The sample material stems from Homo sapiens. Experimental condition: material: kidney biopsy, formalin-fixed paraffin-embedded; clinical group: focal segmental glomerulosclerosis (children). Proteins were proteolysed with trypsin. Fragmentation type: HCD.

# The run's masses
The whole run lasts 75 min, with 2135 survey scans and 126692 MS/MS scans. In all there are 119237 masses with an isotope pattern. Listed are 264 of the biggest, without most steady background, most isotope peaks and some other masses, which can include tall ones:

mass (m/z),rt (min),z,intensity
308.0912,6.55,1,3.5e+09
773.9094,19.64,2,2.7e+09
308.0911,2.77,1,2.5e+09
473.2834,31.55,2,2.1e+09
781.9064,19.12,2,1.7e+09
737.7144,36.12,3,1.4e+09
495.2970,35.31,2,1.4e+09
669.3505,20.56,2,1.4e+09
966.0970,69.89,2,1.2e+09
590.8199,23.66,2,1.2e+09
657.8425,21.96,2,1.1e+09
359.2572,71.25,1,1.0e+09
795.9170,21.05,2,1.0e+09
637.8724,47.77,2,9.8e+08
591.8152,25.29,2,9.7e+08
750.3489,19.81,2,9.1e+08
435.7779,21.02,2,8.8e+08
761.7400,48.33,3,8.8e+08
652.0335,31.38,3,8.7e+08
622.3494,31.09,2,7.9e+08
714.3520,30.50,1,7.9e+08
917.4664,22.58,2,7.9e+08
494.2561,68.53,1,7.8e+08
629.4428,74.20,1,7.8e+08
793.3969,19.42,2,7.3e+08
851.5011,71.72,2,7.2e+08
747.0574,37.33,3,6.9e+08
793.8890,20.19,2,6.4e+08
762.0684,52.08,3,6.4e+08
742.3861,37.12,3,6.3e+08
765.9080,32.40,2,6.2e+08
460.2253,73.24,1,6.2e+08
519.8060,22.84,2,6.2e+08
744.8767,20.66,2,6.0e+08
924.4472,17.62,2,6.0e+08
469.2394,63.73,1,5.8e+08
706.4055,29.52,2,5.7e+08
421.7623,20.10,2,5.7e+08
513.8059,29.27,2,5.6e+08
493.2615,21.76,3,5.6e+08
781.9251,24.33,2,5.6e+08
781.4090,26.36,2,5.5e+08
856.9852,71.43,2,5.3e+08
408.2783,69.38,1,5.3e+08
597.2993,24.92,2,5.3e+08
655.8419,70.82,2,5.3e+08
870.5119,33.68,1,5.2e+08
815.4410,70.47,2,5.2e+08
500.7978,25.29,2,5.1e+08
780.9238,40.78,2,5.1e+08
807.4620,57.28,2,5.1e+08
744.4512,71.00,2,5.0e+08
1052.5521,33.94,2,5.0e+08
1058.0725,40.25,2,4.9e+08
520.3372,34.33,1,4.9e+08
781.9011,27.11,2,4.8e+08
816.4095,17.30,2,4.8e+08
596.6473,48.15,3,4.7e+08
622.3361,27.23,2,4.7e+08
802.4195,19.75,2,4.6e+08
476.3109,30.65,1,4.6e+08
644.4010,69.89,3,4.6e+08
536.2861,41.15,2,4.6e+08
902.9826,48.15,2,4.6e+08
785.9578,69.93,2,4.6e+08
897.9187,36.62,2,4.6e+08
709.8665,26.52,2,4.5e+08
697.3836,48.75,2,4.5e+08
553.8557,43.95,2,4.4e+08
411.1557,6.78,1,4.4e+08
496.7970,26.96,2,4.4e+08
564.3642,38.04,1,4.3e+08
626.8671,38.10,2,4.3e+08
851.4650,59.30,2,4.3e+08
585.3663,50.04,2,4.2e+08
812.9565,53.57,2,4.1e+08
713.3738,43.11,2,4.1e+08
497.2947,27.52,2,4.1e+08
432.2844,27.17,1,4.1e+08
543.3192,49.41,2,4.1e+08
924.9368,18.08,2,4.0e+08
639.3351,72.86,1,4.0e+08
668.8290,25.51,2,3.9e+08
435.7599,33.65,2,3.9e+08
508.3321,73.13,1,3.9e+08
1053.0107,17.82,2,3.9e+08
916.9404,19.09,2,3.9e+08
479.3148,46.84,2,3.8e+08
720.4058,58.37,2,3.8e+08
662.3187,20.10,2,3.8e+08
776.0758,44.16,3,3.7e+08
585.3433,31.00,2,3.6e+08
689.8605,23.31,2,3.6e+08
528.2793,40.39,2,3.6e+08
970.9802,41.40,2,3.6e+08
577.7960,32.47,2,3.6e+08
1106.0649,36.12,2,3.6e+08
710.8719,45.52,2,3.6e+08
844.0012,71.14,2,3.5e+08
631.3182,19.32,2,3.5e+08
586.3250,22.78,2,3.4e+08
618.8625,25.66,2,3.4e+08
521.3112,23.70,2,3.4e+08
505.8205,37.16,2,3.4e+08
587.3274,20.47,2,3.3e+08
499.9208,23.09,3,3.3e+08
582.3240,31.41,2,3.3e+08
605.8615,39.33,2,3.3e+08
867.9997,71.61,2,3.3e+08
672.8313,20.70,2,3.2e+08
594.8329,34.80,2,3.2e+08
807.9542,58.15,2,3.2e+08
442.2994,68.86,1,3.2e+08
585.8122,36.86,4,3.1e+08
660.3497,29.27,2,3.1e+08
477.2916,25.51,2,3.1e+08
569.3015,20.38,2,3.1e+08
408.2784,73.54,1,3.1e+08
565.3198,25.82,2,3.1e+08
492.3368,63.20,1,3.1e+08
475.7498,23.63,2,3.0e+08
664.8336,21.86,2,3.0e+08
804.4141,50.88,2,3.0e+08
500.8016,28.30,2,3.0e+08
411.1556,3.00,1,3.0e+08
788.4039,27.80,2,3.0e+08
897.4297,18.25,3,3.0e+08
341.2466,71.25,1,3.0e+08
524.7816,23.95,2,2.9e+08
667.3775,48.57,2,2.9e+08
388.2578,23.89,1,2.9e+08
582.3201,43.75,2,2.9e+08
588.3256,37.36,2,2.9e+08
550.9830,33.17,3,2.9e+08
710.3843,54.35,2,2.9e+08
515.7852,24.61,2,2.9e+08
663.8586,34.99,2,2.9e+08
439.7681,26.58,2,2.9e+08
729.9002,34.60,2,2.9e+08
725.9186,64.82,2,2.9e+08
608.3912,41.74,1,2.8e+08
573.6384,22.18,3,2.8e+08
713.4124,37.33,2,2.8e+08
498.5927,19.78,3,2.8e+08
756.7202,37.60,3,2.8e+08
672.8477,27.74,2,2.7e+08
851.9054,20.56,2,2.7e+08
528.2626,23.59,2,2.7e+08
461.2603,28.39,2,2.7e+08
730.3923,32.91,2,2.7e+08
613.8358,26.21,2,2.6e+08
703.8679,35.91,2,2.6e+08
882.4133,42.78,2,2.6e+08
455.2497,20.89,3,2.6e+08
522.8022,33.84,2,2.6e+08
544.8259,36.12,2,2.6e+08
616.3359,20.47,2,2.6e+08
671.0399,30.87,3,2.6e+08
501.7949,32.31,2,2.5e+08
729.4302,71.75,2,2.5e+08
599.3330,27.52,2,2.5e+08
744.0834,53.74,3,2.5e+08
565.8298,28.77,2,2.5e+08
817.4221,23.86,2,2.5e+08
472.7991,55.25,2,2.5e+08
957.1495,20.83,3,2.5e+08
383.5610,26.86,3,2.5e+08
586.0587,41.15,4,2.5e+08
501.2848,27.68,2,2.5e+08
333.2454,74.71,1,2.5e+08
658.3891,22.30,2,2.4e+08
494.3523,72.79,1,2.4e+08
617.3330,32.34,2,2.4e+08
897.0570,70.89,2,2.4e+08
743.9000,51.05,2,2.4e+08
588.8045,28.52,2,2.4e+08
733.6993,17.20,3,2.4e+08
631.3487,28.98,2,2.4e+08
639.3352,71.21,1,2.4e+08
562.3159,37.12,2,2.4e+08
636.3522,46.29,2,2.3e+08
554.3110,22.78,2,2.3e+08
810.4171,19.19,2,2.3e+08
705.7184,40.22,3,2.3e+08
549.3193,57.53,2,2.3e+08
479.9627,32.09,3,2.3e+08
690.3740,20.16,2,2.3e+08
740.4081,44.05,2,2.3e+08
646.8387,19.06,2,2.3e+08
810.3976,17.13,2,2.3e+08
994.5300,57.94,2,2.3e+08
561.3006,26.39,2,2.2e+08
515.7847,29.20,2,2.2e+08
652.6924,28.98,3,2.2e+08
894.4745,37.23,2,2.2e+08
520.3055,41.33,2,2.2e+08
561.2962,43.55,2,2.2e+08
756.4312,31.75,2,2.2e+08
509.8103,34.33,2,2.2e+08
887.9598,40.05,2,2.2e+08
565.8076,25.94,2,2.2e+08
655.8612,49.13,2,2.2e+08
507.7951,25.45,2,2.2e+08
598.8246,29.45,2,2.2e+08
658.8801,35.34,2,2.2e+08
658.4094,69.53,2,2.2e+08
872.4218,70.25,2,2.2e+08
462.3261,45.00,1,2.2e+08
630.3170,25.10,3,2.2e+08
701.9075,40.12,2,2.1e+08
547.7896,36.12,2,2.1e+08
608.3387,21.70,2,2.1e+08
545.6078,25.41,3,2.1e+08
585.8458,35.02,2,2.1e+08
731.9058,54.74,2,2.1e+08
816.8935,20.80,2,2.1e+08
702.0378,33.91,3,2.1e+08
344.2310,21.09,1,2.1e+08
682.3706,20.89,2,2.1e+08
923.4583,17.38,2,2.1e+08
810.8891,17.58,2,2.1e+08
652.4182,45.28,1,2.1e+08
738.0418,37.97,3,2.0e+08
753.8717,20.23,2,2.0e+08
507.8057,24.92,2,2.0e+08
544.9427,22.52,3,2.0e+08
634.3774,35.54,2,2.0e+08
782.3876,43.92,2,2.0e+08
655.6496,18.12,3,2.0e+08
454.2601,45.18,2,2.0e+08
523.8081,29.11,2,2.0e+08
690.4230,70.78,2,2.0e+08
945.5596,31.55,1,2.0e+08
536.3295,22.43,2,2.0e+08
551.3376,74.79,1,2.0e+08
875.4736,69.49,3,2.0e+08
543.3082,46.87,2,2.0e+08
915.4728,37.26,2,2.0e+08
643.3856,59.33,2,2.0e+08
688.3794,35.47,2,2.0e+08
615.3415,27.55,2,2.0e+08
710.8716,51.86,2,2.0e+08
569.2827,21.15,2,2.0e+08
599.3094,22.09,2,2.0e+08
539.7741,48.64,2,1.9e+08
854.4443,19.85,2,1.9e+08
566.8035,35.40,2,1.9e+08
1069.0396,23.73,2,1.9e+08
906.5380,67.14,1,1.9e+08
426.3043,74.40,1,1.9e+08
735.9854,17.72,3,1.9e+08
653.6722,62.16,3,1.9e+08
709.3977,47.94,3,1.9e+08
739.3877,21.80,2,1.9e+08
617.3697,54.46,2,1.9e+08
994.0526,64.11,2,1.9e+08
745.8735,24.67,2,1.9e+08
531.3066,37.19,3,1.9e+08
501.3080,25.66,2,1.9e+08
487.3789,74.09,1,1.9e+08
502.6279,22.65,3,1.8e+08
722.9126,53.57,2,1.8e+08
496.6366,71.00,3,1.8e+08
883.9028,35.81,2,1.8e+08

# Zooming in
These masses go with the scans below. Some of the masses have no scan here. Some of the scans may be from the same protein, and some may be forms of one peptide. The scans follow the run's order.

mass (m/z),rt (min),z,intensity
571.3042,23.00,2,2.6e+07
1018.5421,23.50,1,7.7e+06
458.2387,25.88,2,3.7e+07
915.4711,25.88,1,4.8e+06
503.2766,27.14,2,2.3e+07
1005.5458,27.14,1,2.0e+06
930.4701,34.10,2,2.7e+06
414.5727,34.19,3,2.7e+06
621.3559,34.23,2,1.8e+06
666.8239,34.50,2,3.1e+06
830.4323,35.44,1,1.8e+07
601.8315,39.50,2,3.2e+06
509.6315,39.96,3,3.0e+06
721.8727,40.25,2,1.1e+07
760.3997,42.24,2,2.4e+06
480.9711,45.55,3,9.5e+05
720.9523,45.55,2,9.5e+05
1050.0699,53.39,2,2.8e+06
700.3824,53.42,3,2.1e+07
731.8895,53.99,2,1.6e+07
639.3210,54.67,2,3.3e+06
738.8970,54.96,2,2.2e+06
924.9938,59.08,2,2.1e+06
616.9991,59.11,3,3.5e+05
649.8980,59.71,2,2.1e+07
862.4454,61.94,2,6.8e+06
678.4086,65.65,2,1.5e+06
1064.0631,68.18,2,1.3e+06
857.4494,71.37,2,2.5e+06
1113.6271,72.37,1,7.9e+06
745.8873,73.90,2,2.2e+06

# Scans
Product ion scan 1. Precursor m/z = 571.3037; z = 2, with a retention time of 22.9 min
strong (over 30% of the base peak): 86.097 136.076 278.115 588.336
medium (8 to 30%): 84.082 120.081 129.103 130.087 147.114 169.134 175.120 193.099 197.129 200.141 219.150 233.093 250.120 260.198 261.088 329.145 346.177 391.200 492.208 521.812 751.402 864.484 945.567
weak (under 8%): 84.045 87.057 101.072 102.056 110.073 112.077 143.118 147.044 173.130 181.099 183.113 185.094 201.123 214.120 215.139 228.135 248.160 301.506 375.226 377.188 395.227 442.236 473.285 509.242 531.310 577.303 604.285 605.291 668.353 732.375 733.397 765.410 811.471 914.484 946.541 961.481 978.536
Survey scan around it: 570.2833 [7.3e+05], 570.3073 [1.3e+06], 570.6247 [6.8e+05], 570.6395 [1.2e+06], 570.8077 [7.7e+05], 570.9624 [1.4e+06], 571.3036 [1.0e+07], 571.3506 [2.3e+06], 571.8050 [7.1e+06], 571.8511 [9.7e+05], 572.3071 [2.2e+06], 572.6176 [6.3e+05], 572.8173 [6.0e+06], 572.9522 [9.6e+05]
Assignment: YNLYGK(fo)DIK, probability 0.90
Source protein: Glutathione S-transferase A1 (GSTA1, P08263) (or a close relative)
Fragment annotation:
136.08	Y immonium
86.10	L/I immonium
278.12	b2
588.34	y5
751.40	y6
864.48	y7
129.10	y1-H2O
147.11	y1
260.20	y2
329.15	GK(fo)D internal
261.09	b2-NH3
84.08	K-NH3 immonium
492.21	YGK(fo)D internal
391.20	b3
130.09	y1-NH3
200.14	NL-CO internal
250.12	a2
375.23	y3
978.54	y8
228.14	NL internal
214.12	GK(fo) internal
87.06	N immonium
733.40	y6-H2O

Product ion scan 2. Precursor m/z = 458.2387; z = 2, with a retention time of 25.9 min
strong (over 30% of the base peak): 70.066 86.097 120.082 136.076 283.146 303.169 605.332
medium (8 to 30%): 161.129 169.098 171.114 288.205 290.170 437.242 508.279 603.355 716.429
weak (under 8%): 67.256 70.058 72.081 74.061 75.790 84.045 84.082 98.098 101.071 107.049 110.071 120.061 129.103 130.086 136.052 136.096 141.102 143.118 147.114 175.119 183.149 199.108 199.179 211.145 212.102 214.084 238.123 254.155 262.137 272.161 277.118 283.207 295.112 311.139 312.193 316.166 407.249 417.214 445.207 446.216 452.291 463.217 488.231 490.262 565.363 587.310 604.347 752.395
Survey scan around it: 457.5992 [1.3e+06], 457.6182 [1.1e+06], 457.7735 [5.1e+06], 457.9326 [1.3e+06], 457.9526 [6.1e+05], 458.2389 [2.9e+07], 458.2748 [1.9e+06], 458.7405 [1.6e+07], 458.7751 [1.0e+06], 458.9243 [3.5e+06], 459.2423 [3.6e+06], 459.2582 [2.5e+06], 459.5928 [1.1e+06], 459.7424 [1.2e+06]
Assignment: YFPAFE(me)K, probability 0.85
Source protein: Glutathione S-transferase A1 (GSTA1, P08263) (or a close relative)
Fragment annotation:
136.08	Y immonium
605.33	y5
283.15	a2
120.08	F immonium
70.07	P immonium
303.17	y5^2
508.28	y4
437.24	y3
169.10	PA internal
290.17	y2
141.10	PA-CO internal
316.17	FPA internal
129.10	y1-H2O
84.08	K-NH3 immonium
311.14	b2
752.40	y6
130.09	y1-NH3
272.16	y2-H2O
147.11	y1

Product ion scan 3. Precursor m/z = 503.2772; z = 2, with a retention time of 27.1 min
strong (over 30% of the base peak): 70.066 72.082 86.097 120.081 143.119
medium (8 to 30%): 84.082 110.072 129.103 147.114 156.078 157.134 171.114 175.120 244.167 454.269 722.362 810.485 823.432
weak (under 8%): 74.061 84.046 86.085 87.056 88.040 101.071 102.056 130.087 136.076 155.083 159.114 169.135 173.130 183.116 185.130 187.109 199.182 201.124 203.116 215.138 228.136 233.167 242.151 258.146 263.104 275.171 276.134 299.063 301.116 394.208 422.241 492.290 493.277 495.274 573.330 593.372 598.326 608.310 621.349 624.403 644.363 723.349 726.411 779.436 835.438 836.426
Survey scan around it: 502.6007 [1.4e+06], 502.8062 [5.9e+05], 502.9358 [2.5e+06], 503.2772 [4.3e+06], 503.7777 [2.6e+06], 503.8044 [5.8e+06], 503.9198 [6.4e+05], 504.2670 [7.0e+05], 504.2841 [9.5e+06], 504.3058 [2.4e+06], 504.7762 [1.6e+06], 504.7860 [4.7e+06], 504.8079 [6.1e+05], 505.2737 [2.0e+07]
Assignment: GLLNDAFQK, probability 0.99
Source protein: Bifunctional epoxide hydrolase 2 (EPHX2, P34913)
Fragment annotation:
86.10	L/I immonium
143.12	a2
120.08	F immonium
129.10	y1-H2O
722.36	y6
171.11	b2
84.08	K-NH3 immonium
147.11	y1
835.44	y7
608.31	y5
258.15	y2-NH3
84.05	Q-NH3 immonium
101.07	Q immonium
422.24	y3
275.17	y2
130.09	y1-NH3
493.28	y4
87.06	N immonium
301.12	NDA internal
88.04	D immonium

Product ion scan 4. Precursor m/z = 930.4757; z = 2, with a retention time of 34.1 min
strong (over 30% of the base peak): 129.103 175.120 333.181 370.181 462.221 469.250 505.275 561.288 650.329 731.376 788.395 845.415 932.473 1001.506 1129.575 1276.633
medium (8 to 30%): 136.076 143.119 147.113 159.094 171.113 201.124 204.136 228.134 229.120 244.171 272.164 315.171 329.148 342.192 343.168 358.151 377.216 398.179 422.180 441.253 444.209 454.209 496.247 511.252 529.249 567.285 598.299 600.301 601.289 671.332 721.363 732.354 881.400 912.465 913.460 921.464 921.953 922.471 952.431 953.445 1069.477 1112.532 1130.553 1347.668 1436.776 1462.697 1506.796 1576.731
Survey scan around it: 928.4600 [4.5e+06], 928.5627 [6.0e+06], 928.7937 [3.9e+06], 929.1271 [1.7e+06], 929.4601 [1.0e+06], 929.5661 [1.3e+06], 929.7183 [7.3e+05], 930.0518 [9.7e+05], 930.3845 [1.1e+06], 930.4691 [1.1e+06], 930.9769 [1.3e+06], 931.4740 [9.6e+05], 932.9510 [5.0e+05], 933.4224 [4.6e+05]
Compared with scan 3, the neutral mass is about 854.40 Da heavier. The peaks in common include scan 3's b2. Moved by the same mass: scan 3's y1 to 1001.51 (y10 here), y3 to 1276.63 (y12 here), y4 to 1347.67 (y13 here), y5 to 1462.70 (y14 here), y6 to 1576.73 (y15 here).
Assignment: GLLNDAFQK(fo)GGPEGATTR, probability 0.90
Source protein: Bifunctional epoxide hydrolase 2 (EPHX2, P34913)
Fragment annotation:
845.42	y9
1001.51	y10
1129.58	b11
1276.63	y12
731.38	b7
175.12	y1
505.28	y5
788.40	y8
1347.67	y13
143.12	a2
1112.53	b11-NH3
496.25	b5-NH3
1462.70	y14
1576.73	y15
567.29	b6-NH3
921.46	p-H2O^2
377.22	y3
171.11	b2
921.95	p-NH3^2

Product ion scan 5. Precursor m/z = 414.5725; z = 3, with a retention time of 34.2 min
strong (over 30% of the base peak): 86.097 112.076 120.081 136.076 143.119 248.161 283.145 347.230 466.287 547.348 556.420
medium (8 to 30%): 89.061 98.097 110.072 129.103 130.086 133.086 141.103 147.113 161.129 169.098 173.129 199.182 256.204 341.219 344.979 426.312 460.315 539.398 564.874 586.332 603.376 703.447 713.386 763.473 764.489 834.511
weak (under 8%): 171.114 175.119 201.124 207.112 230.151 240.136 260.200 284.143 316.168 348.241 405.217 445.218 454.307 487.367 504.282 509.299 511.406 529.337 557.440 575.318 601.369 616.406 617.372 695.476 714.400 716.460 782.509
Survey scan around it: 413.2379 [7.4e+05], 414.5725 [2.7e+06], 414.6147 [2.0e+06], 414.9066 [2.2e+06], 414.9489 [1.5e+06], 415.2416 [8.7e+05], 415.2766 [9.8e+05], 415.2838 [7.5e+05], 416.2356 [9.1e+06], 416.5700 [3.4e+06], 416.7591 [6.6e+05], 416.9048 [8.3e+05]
Relative to scan 2, the neutral mass is about 326.23 Da heavier. The peaks in common include scan 2's y1. Shifted by that mass, divided by the ion's charge: that scan's y2 to 616.41 (y5 here), y3 to 763.47 (y6 here), y4 to 834.51 (y7 here), y5^2 to 466.29 (y8^2 here).
Assignment: YFPAFEKVLK, probability 0.99
Source protein: Glutathione S-transferase A1 (GSTA1, P08263) (or a close relative)
Fragment annotation:
86.10	L/I immonium
136.08	Y immonium
120.08	F immonium
283.15	a2
466.29	y8^2
129.10	y1-H2O
834.51	y7
147.11	y1
763.47	y6
130.09	y1-NH3
260.20	y2
316.17	FPA internal
504.28	FEKV internal
616.41	y5
487.37	y4
405.22	FEK internal

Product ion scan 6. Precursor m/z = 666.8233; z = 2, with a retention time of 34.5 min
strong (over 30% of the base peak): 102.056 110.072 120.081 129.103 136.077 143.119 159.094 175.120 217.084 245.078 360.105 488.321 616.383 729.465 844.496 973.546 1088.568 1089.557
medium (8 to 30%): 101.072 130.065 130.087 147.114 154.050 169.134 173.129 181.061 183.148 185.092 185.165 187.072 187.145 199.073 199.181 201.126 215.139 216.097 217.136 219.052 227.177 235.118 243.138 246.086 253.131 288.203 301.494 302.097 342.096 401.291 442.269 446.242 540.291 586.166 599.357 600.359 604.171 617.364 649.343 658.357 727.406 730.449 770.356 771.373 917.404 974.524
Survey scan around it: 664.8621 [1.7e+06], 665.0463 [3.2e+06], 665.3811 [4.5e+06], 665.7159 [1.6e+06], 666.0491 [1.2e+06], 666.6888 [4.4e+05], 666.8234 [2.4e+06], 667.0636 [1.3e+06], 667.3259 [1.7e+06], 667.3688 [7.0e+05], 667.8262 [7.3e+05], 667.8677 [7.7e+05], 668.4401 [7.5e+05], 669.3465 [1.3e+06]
Assignment: DEDEDIQSILR, probability 0.99
Source protein: Ladinin-1 (LAD1, O00515)
Fragment annotation:
217.08	a2
245.08	b2
616.38	y5
844.50	y7
1088.57	y9
175.12	y1
360.11	b3
488.32	y4
729.47	y6
102.06	E immonium
973.55	y8
201.13	SI internal
288.20	y2
101.07	Q immonium
173.13	SI-CO internal
342.10	b3-H2O
604.17	b5
199.18	IL-CO internal
216.10	QS internal
227.18	IL internal
442.27	IQSI internal
401.29	y3
599.36	y5-NH3
586.17	b5-H2O

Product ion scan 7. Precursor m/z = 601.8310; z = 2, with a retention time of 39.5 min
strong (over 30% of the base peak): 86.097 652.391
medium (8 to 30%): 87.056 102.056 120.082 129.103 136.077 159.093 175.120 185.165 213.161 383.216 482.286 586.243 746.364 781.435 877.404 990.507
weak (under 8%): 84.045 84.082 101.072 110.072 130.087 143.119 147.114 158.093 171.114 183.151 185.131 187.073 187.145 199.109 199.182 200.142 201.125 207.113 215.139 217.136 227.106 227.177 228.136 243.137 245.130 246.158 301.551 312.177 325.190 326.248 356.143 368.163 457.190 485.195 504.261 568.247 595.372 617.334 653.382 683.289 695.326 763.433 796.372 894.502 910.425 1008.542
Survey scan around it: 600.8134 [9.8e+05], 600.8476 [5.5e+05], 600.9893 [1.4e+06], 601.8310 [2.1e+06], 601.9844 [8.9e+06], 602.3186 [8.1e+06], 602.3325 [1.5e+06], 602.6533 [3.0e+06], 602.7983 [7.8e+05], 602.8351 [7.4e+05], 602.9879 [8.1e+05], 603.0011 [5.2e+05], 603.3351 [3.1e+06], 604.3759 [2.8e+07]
Assignment: VLLMELEEAR, probability 0.99
Source protein: Nucleoprotein TPR (TPR, P12270)
Fragment annotation:
86.10	L/I immonium
185.17	a2
213.16	b2
175.12	y1
990.51	y8
877.40	y7
102.06	E immonium
746.36	y6
84.05	E-H2O immonium
617.33	y5
326.25	b3
246.16	y2
158.09	y1-NH3
Probable co-eluting peptide: TPEEEPLNLEGLVAHR [z=3] - b2 199.11, y3 383.22, y4 482.29, b5 586.24, y5 595.37, y6 652.39, b6 683.29, y7 781.44, b8 910.43

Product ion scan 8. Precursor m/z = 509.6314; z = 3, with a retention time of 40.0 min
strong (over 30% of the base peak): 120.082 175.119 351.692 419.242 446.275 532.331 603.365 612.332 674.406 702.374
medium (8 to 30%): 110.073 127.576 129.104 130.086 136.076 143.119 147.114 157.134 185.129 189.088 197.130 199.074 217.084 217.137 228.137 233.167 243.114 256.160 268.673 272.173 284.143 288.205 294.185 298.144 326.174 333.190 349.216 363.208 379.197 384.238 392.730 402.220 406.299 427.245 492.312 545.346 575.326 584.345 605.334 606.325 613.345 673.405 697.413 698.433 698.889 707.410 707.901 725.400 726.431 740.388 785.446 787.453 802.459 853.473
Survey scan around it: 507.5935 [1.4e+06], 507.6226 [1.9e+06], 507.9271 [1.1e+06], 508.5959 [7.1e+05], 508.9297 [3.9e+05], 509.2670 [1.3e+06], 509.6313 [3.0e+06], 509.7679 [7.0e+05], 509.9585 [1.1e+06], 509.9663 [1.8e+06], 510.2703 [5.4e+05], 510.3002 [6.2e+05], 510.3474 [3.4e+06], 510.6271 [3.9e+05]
Assignment: INRPMLQAALMLR, probability 0.99
Source protein: Bifunctional epoxide hydrolase 2 (EPHX2, P34913)
Fragment annotation:
674.41	y6
603.37	y5
612.33	b5
419.24	y3
532.33	y4
175.12	y1
707.41	b6-H2O
802.46	y7
698.89	y12-NH3^2
785.45	y7-NH3
853.47	b7
384.24	b3
288.21	y2
402.22	y3-NH3
427.25	b7^2
228.14	b2
363.21	b6^2

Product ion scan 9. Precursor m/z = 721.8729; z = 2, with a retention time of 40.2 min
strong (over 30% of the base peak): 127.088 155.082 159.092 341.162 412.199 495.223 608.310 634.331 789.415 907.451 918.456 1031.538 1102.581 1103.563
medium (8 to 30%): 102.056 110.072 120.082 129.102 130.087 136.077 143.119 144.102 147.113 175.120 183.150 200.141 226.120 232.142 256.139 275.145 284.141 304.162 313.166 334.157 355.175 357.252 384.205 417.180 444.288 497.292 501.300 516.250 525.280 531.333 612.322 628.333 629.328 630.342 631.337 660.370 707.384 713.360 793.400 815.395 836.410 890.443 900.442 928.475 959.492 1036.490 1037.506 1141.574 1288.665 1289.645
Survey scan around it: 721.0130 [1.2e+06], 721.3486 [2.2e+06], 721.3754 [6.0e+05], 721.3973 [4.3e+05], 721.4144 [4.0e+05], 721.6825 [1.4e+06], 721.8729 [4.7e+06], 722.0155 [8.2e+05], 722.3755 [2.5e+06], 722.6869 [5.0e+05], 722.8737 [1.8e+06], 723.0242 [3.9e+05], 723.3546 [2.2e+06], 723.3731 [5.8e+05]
Assignment: GPWALEEESLVGR, probability 0.99
Source protein: Ladinin-1 (LAD1, O00515)
Fragment annotation:
918.46	y8
1031.54	y9
1102.58	y10
159.09	W immonium
155.08	b2
341.16	b3
789.42	y7
412.20	b4
127.09	a2
175.12	y1
660.37	y6
1288.67	y11
531.33	y5
384.21	a4
232.14	y2
497.29	a5
102.06	E immonium
313.17	a3
900.44	y8-H2O
284.14	PW internal
355.18	PWA internal
525.28	b5
444.29	y4
713.36	p-NH3^2

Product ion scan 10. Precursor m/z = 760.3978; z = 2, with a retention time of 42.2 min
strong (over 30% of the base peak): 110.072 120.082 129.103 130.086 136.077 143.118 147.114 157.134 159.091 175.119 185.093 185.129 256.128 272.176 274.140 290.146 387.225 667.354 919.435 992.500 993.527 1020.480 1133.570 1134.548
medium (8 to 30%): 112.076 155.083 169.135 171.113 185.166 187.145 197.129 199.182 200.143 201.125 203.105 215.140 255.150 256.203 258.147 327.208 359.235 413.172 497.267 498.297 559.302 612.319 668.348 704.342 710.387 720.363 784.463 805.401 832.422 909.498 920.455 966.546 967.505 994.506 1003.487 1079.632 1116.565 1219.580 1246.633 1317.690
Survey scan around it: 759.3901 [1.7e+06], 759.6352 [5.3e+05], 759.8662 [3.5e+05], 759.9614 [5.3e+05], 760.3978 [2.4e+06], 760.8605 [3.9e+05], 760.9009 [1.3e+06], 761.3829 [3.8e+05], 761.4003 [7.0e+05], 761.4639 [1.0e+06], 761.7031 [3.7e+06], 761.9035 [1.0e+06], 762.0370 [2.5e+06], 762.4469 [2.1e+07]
Assignment: TTAILTNTWLDDR, probability 0.99
Source protein: Bifunctional epoxide hydrolase 2 (EPHX2, P34913)
Fragment annotation:
1133.57	y9
1020.48	y8
256.13	b3-H2O
175.12	y1
185.09	b2-H2O
274.14	b3
919.44	y7
290.15	y2
159.09	W immonium
387.23	b4
1246.63	y10
704.34	y5
203.11	b2
1317.69	y11
805.40	y6

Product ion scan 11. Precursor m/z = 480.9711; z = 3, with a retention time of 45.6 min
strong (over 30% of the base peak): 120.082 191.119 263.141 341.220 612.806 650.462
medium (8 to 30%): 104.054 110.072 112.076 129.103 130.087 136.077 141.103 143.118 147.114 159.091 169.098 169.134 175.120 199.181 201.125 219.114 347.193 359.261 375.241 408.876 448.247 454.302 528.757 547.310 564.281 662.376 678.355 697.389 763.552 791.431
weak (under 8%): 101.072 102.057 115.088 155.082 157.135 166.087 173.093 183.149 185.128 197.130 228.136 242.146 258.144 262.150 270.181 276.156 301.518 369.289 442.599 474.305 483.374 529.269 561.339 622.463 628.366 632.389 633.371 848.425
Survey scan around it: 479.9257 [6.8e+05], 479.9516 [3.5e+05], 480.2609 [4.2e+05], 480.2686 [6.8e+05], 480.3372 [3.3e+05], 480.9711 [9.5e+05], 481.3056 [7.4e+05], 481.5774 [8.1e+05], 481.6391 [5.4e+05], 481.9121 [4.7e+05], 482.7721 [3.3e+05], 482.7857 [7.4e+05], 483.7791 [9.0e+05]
Assignment: K(me)ILIPALMVTAEK, probability 0.90
Source protein: Bifunctional epoxide hydrolase 2 (EPHX2, P34913)
Fragment annotation:
650.46	b6
678.36	y6
547.31	y5
129.10	y1-H2O
448.25	y4
104.05	M immonium
763.55	b7
147.11	y1
791.43	y7
130.09	y1-NH3
347.19	y3
258.14	y2-H2O
276.16	y2
622.46	a6
102.06	E immonium
369.29	b3

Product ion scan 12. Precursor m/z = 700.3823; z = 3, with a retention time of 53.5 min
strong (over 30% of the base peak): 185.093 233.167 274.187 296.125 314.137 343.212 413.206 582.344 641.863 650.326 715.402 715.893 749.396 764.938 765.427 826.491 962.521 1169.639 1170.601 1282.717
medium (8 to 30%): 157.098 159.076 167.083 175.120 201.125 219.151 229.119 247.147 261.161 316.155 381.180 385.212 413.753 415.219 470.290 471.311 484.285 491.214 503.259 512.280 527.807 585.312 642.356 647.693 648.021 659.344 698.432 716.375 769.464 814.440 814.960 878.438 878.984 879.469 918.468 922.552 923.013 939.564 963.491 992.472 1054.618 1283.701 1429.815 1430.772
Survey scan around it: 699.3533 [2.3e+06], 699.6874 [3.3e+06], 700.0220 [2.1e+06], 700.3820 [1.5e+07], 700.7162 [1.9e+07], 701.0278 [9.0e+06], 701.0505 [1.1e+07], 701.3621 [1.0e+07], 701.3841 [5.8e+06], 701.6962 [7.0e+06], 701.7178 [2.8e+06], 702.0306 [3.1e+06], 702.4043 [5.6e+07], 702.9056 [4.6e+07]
Assignment: ASPSEVVFLDDIGANLKPAR, probability 0.99
Source protein: Bifunctional epoxide hydrolase 2 (EPHX2, P34913)
Fragment annotation:
826.49	y8
343.21	y3
715.40	y13^2
314.14	PSE internal
764.94	y14^2
1169.64	y11
413.21	PSEV internal
641.86	y12^2
296.13	PSE-H2O internal
1282.72	y12
962.52	y18-NH3^2
185.09	SP internal
233.17	FL-CO internal
585.31	y11^2
471.31	y4
175.12	y1
1054.62	y10
698.43	y6
939.56	y9
157.10	SP-CO internal
1429.82	y13
922.55	y9-NH3
491.21	FLDD internal
316.16	SEV internal
261.16	FL internal
470.29	y9^2
769.46	y7
219.15	VF-CO internal
229.12	EV internal
878.98	y16^2
659.34	PSEVVF internal
413.75	y8^2
159.08	b2
201.13	EV-CO internal
647.69	y18^3
527.81	y10^2
167.08	SP-H2O internal
247.15	VF internal
415.22	SEVV internal
918.47	b18-H2O^2

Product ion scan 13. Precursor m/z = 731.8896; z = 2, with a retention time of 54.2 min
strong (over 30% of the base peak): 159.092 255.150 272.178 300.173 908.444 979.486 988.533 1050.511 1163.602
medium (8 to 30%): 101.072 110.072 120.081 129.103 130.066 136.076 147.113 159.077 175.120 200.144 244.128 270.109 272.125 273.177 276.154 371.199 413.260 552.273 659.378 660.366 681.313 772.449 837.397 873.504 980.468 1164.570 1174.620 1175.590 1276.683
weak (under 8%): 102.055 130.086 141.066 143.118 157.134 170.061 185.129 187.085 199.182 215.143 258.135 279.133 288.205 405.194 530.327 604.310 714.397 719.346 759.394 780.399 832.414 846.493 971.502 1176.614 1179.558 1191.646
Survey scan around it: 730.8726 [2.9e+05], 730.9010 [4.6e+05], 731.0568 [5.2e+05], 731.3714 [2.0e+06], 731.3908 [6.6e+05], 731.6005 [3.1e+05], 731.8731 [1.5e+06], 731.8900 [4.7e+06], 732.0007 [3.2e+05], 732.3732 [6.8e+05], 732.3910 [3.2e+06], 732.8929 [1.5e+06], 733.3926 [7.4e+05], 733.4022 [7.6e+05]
Assignment: WLLAAAGVEFEEK, probability 0.99
Source protein: Glutathione S-transferase A1 (GSTA1, P08263) (or a close relative)
Fragment annotation:
272.18	a2
300.17	b2
1163.60	y11
1050.51	y10
979.49	y9
908.44	y8
159.09	W immonium
837.40	y7
552.27	y4
120.08	F immonium
681.31	y5
413.26	b3
129.10	y1-H2O
147.11	y1
1276.68	y12
276.15	y2
185.13	LA internal
130.09	y1-NH3
405.19	y3
157.13	LA-CO internal
102.06	E immonium

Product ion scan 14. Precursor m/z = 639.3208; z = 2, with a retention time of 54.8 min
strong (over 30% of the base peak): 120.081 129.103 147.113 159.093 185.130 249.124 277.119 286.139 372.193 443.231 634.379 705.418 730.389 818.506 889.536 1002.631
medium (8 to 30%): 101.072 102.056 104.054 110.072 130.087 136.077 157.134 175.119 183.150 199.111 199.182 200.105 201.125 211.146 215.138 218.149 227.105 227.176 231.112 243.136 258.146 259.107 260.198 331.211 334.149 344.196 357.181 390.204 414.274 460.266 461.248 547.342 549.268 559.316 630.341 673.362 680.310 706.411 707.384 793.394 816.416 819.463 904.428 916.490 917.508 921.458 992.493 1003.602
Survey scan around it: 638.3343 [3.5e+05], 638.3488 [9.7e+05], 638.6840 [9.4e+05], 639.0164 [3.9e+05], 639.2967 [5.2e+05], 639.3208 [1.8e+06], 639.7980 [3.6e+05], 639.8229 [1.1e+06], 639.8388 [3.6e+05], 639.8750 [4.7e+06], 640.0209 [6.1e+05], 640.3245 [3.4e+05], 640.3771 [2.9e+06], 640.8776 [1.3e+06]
Assignment: DGLAQLMC(cam)ELK, probability 0.99
Source protein: Bifunctional epoxide hydrolase 2 (EPHX2, P34913)
Fragment annotation:
286.14	b3
147.11	y1
129.10	y1-H2O
992.49	y8
793.39	y6
680.31	y5
260.20	y2
921.46	y7
130.09	y1-NH3
258.15	a3
904.43	y7-NH3
549.27	y4
102.06	E immonium
357.18	b4
104.05	M immonium
101.07	Q immonium
Probable co-eluting peptide: EFLALASSSLLK [z=2] - b2 277.12, b3 390.20, y6 634.38, y7 705.42, y8 818.51, y9 889.54

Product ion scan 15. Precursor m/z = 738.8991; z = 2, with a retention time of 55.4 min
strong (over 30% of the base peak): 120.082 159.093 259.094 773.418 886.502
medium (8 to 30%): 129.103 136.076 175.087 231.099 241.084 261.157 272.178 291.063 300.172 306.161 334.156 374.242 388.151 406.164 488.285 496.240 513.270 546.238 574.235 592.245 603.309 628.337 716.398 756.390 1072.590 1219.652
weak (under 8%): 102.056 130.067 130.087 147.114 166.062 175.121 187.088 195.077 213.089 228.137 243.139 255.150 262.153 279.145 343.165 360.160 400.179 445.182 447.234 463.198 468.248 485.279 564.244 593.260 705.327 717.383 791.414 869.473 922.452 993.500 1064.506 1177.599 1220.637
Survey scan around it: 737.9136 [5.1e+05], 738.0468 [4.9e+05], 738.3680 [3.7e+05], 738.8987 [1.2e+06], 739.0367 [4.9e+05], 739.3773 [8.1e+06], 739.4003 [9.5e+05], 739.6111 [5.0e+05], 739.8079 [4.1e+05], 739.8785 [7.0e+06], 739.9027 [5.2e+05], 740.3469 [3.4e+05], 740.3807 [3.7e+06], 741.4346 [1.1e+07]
Assignment: WLLAAAGVEFEE(me)K, probability 0.15 or WLLAAAGVE(me)FEEK, probability 0.10 or WLLAAAGVEFE(me)EK, probability 0.10
Source protein: Glutathione S-transferase A1 (GSTA1, P08263) (or a close relative), if the peptide is right
Fragment annotation for the leading candidate:
159.09	W immonium
120.08	F immonium
272.18	a2
129.10	y1-H2O
300.17	b2
147.11	y1
922.45	y8
1177.60	y11
102.06	E immonium
1064.51	y10
993.50	y9
130.09	y1-NH3

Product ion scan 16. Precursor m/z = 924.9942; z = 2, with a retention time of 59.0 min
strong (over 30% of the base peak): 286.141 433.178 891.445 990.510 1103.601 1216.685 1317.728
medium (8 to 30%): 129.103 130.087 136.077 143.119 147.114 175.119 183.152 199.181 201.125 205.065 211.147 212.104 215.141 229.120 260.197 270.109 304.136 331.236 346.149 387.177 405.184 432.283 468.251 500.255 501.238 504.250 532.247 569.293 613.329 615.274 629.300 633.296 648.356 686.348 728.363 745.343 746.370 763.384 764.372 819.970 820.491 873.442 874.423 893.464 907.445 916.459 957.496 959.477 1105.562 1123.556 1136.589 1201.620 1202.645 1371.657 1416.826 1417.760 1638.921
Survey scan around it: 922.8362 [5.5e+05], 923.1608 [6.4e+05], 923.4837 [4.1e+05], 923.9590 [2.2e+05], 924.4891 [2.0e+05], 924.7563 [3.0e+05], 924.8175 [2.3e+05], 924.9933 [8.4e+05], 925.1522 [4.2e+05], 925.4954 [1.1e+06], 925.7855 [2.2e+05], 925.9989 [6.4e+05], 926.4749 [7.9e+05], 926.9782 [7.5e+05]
Assignment: DLGM(ox)VTILVQDTDTALK, probability 0.99
Source protein: Bifunctional epoxide hydrolase 2 (EPHX2, P34913)
Fragment annotation:
1103.60	y10
1317.73	y12
990.51	y9
286.14	b3
433.18	b4
891.45	y8
1216.69	y11
205.07	GM(ox) internal
763.38	y7
648.36	y6
874.42	y8-NH3
147.11	y1
201.13	a2
129.10	y1-H2O
728.36	b7-H2O
229.12	b2
504.25	a5
432.28	y4
633.30	b6
532.25	b5
405.18	a4
569.29	b6-CH4SO
468.25	b5-CH4SO
873.44	y8-H2O
746.37	b7
1201.62	b11
260.20	y2
304.14	GM(ox)V internal
130.09	y1-NH3
215.14	TI internal
331.24	y3

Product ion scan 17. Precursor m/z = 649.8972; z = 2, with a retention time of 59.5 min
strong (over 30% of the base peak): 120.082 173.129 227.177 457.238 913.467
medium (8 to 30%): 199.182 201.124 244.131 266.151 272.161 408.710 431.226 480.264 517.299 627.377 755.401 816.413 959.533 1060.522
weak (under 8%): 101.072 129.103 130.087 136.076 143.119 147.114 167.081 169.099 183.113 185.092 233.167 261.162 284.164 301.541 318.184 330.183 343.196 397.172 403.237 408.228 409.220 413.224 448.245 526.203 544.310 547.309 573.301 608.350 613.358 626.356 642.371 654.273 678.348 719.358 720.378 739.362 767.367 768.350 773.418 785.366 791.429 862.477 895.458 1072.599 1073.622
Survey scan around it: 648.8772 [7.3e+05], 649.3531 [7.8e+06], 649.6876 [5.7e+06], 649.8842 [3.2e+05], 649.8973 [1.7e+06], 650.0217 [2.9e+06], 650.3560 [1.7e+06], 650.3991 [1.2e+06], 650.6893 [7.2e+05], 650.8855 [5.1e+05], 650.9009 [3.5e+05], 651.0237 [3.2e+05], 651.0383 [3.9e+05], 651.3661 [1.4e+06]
Against scan 11, the neutral mass is about 142.11 Da lighter. Shared peaks include that scan's y1, y4, y5, y6 and y7. Shifted by that mass: that scan's b3 to 227.18 (b2 here).
Assignment: ILIPALMVTAEK, probability 0.99
Source protein: Bifunctional epoxide hydrolase 2 (EPHX2, P34913)
Fragment annotation:
227.18	b2
959.53	y9
199.18	a2
272.16	VTA internal
480.26	y9^2
129.10	y1-H2O
413.22	PALM internal
147.11	y1
773.42	y7-H2O
862.48	y8
448.25	y4
130.09	y1-NH3
791.43	y7
678.35	y6
1072.60	y10
547.31	y5

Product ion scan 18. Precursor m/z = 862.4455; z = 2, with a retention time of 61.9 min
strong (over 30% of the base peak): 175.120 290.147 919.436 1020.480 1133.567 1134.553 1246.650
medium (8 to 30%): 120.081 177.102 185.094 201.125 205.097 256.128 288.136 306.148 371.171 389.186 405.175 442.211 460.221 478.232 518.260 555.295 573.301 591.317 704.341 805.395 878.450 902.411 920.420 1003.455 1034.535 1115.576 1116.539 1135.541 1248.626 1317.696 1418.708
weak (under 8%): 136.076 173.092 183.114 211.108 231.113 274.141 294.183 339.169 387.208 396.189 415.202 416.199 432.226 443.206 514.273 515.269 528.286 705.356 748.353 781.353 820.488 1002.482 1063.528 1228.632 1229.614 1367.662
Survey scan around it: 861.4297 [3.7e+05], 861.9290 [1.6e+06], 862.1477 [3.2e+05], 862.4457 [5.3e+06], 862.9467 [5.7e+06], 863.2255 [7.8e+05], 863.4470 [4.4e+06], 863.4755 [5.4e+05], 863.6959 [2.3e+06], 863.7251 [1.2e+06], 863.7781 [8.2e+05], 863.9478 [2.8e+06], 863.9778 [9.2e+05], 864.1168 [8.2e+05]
Compared with scan 10, this peptide measures about 204.10 Da heavier. Recurring here: scan 10's y2, y5, y6, y7, y8, y9, y10 and y11. Moved by the same mass: scan 10's b3 to 478.23 (b5 here), b4 to 591.32 (b6 here).
Assignment: GFTTAILTNTWLDDR, probability 0.99
Source protein: Bifunctional epoxide hydrolase 2 (EPHX2, P34913)
Fragment annotation:
1133.57	y9
1020.48	y8
1246.65	y10
290.15	y2
919.44	y7
175.12	y1
460.22	y7^2
1317.70	y11
120.08	F immonium
177.10	a2
205.10	b2
288.14	b3-H2O
478.23	b5
389.19	b4-H2O
805.40	y6
573.30	b6-H2O
704.34	y5
518.26	y4
1116.54	y9-NH3
405.18	y3
306.15	b3
1003.46	y8-NH3
591.32	b6
902.41	y7-NH3
415.20	WLD internal
1002.48	y8-H2O
1228.63	y10-H2O
1229.61	y10-NH3
274.14	TTA internal
173.09	TA internal

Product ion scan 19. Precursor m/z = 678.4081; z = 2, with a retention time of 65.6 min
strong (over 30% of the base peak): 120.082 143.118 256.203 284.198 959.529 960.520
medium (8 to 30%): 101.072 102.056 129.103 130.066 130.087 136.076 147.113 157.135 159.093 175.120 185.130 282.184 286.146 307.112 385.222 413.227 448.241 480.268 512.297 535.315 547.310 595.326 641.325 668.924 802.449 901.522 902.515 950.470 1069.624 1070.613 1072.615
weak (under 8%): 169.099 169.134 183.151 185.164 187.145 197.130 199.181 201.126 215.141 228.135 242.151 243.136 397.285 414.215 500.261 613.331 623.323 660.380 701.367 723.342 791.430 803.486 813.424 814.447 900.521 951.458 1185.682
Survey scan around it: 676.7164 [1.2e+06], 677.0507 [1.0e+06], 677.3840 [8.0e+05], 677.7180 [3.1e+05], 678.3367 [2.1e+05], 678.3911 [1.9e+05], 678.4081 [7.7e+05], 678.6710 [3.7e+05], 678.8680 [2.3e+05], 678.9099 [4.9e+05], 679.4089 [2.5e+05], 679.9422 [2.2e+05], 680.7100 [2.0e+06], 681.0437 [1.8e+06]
Compared with scan 17, this peptide measures about 57.02 Da heavier. Shared peaks include scan 17's y1, y4, y5, y7, y9, y9^2 and y10. Moved by the same mass: that scan's b2 to 284.20.
Assignment: (cam)-ILIPALMVTAEK, probability 0.75
Source protein: Bifunctional epoxide hydrolase 2 (EPHX2, P34913), if the peptide is right
Fragment annotation:
256.20	a2
284.20	b2
143.12	a1
959.53	y9
1072.62	y10
129.10	y1-H2O
448.24	y4
147.11	y1
185.13	AL internal
413.23	PALM internal
282.18	IPA internal
157.14	AL-CO internal
547.31	y5
480.27	y9^2
102.06	E immonium
130.09	y1-NH3
791.43	y7
397.29	b3
201.13	VT internal
1185.68	y11
169.10	PA internal

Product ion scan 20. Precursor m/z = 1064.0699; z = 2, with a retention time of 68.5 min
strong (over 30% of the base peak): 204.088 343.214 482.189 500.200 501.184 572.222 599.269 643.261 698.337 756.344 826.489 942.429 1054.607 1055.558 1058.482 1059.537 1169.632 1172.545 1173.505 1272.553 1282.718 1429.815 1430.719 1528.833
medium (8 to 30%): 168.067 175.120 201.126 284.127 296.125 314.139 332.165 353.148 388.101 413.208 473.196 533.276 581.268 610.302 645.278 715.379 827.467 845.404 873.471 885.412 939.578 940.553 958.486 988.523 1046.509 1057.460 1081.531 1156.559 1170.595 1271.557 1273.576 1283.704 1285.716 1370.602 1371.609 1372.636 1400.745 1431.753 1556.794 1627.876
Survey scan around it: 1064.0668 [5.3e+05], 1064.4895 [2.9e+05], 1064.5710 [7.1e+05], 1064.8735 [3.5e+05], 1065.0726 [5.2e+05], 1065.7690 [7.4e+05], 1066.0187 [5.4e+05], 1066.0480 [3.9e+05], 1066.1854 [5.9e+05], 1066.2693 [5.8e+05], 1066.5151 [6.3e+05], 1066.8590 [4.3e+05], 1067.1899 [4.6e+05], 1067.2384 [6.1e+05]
Relative to scan 12, the neutral mass is about 28.00 Da heavier. Shared peaks include scan 12's y1, y3, y8, y9, y10, y11 and y12.
Assignment: (fo)-ASPSEVVFLDDIGANLKPAR, probability 0.85
Source protein: Bifunctional epoxide hydrolase 2 (EPHX2, P34913)
Fragment annotation:
599.27	b6
482.19	b5-H2O
1528.83	y14
1282.72	y12
500.20	b5
1169.63	y11
343.21	y3
698.34	b7
826.49	y8
1054.61	y10
1055.56	p-NH3^2
939.58	y9
175.12	y1
413.21	PSEV internal
845.40	b8
958.49	b9
353.15	b4-H2O
284.13	b3

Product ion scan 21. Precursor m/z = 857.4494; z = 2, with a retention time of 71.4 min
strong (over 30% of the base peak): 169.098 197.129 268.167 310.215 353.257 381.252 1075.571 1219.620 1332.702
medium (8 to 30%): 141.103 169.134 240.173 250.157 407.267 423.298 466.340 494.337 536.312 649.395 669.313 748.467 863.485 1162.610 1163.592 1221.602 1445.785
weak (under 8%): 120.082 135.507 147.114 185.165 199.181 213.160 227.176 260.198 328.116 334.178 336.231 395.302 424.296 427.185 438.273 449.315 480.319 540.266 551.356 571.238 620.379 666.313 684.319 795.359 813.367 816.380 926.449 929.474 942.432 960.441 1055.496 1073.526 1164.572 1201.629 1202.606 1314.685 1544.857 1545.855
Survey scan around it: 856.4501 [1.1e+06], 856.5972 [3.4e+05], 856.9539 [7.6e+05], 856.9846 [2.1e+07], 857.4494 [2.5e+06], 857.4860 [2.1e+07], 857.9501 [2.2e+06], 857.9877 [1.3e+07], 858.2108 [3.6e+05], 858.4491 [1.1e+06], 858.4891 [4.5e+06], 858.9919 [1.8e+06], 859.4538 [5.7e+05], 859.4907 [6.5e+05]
Assignment: unassigned

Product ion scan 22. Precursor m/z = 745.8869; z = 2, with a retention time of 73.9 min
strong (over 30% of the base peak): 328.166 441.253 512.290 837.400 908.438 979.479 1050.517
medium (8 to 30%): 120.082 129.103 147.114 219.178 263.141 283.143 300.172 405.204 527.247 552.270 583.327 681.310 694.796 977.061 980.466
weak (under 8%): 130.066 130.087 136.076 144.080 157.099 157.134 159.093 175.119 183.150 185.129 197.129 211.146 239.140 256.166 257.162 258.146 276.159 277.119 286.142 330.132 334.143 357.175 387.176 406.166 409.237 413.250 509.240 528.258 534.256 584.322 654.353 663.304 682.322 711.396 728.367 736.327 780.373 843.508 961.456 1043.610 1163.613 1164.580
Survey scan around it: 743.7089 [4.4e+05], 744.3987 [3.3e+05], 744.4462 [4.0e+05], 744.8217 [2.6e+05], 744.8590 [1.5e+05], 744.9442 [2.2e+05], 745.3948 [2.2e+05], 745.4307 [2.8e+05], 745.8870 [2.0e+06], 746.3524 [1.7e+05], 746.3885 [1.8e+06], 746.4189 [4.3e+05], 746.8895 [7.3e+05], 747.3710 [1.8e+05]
Relative to scan 13, the neutral mass is about 27.99 Da heavier. Recurring here: scan 13's y3, y4, y5, y7, y8, y9, y10 and y11. Shifted by that mass: that scan's b2 to 328.17, b3 to 441.25.
Assignment: (fo)-WLLAAAGVEFEEK, probability 0.90
Source protein: Glutathione S-transferase A1 (GSTA1, P08263) (or a close relative)
Fragment annotation:
328.17	b2
441.25	b3
512.29	b4
837.40	y7
979.48	y9
1050.52	y10
908.44	y8
300.17	a2
552.27	y4
583.33	b5
681.31	y5
120.08	F immonium
129.10	y1-H2O
147.11	y1
405.20	y3
276.16	y2
1163.61	y11
780.37	y6
258.15	y2-H2O
413.25	a3
185.13	LA internal
277.12	EF internal
406.17	EFE internal
534.26	y4-H2O
286.14	GVE internal
157.13	LA-CO internal
654.35	b6
130.09	y1-NH3
159.09	W immonium
256.17	LAA internal
663.30	y5-H2O
157.10	GV internal
711.40	b7
961.46	y9-H2O

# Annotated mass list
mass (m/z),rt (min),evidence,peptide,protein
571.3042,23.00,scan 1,YNLYGK(fo)DIK,GSTA1 (or a close relative)
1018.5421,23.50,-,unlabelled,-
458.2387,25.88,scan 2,YFPAFE(me)K,GSTA1 (or a close relative)
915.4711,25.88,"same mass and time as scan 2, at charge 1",YFPAFE(me)K,GSTA1 (or a close relative)
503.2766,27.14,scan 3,GLLNDAFQK,EPHX2
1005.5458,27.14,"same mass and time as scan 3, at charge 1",GLLNDAFQK,EPHX2
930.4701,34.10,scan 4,GLLNDAFQK(fo)GGPEGATTR,EPHX2
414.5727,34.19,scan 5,YFPAFEKVLK,GSTA1 (or a close relative)
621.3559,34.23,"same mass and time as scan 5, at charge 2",YFPAFEKVLK,GSTA1 (or a close relative)
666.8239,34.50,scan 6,DEDEDIQSILR,LAD1
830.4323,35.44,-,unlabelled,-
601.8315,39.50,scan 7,VLLMELEEAR,TPR
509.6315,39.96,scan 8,INRPMLQAALMLR,EPHX2
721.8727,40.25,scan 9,GPWALEEESLVGR,LAD1
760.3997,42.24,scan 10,TTAILTNTWLDDR,EPHX2
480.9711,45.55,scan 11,K(me)ILIPALMVTAEK,EPHX2
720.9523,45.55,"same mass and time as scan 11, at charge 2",K(me)ILIPALMVTAEK,EPHX2
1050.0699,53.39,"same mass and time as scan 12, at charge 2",ASPSEVVFLDDIGANLKPAR,EPHX2
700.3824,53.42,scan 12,ASPSEVVFLDDIGANLKPAR,EPHX2
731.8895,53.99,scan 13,WLLAAAGVEFEEK,GSTA1 (or a close relative)
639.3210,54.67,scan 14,DGLAQLMC(cam)ELK,EPHX2
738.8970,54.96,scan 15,WLLAAAGVEFEE(me)K (only a guess),"GSTA1 (or a close relative), if the peptide is right"
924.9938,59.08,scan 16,DLGM(ox)VTILVQDTDTALK,EPHX2
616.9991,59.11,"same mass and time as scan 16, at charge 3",DLGM(ox)VTILVQDTDTALK,EPHX2
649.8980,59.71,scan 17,ILIPALMVTAEK,EPHX2
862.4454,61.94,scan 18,GFTTAILTNTWLDDR,EPHX2
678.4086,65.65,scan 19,(cam)-ILIPALMVTAEK (uncertain),"EPHX2, if the peptide is right"
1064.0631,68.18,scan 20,(fo)-ASPSEVVFLDDIGANLKPAR,EPHX2
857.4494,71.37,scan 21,unlabelled,-
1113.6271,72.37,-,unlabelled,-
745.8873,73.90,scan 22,(fo)-WLLAAAGVEFEEK,GSTA1 (or a close relative)

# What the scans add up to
- Scans 1, 2, 5, 13 and 22: 4 peptides of Glutathione S-transferase A1 (GSTA1, P08263). These scans cover residues 21-33, 79-87 and 132-141 of its 222 residues. Each could also come from a close relative. Scan 15 may belong here too.
- Scans 3, 4, 8, 10, 11, 12, 14, 16, 17, 18 and 20: 10 peptides of Bifunctional epoxide hydrolase 2 (EPHX2, P34913). These scans cover residues 35-52, 101-113, 116-130, 134-144, 175-211 and 483-495 of its 555 residues. Scan 19 may belong here too.
- Scans 6 and 9: 2 peptides of Ladinin-1 (LAD1, O00515). These scans cover residues 80-90 and 152-164 of its 517 residues.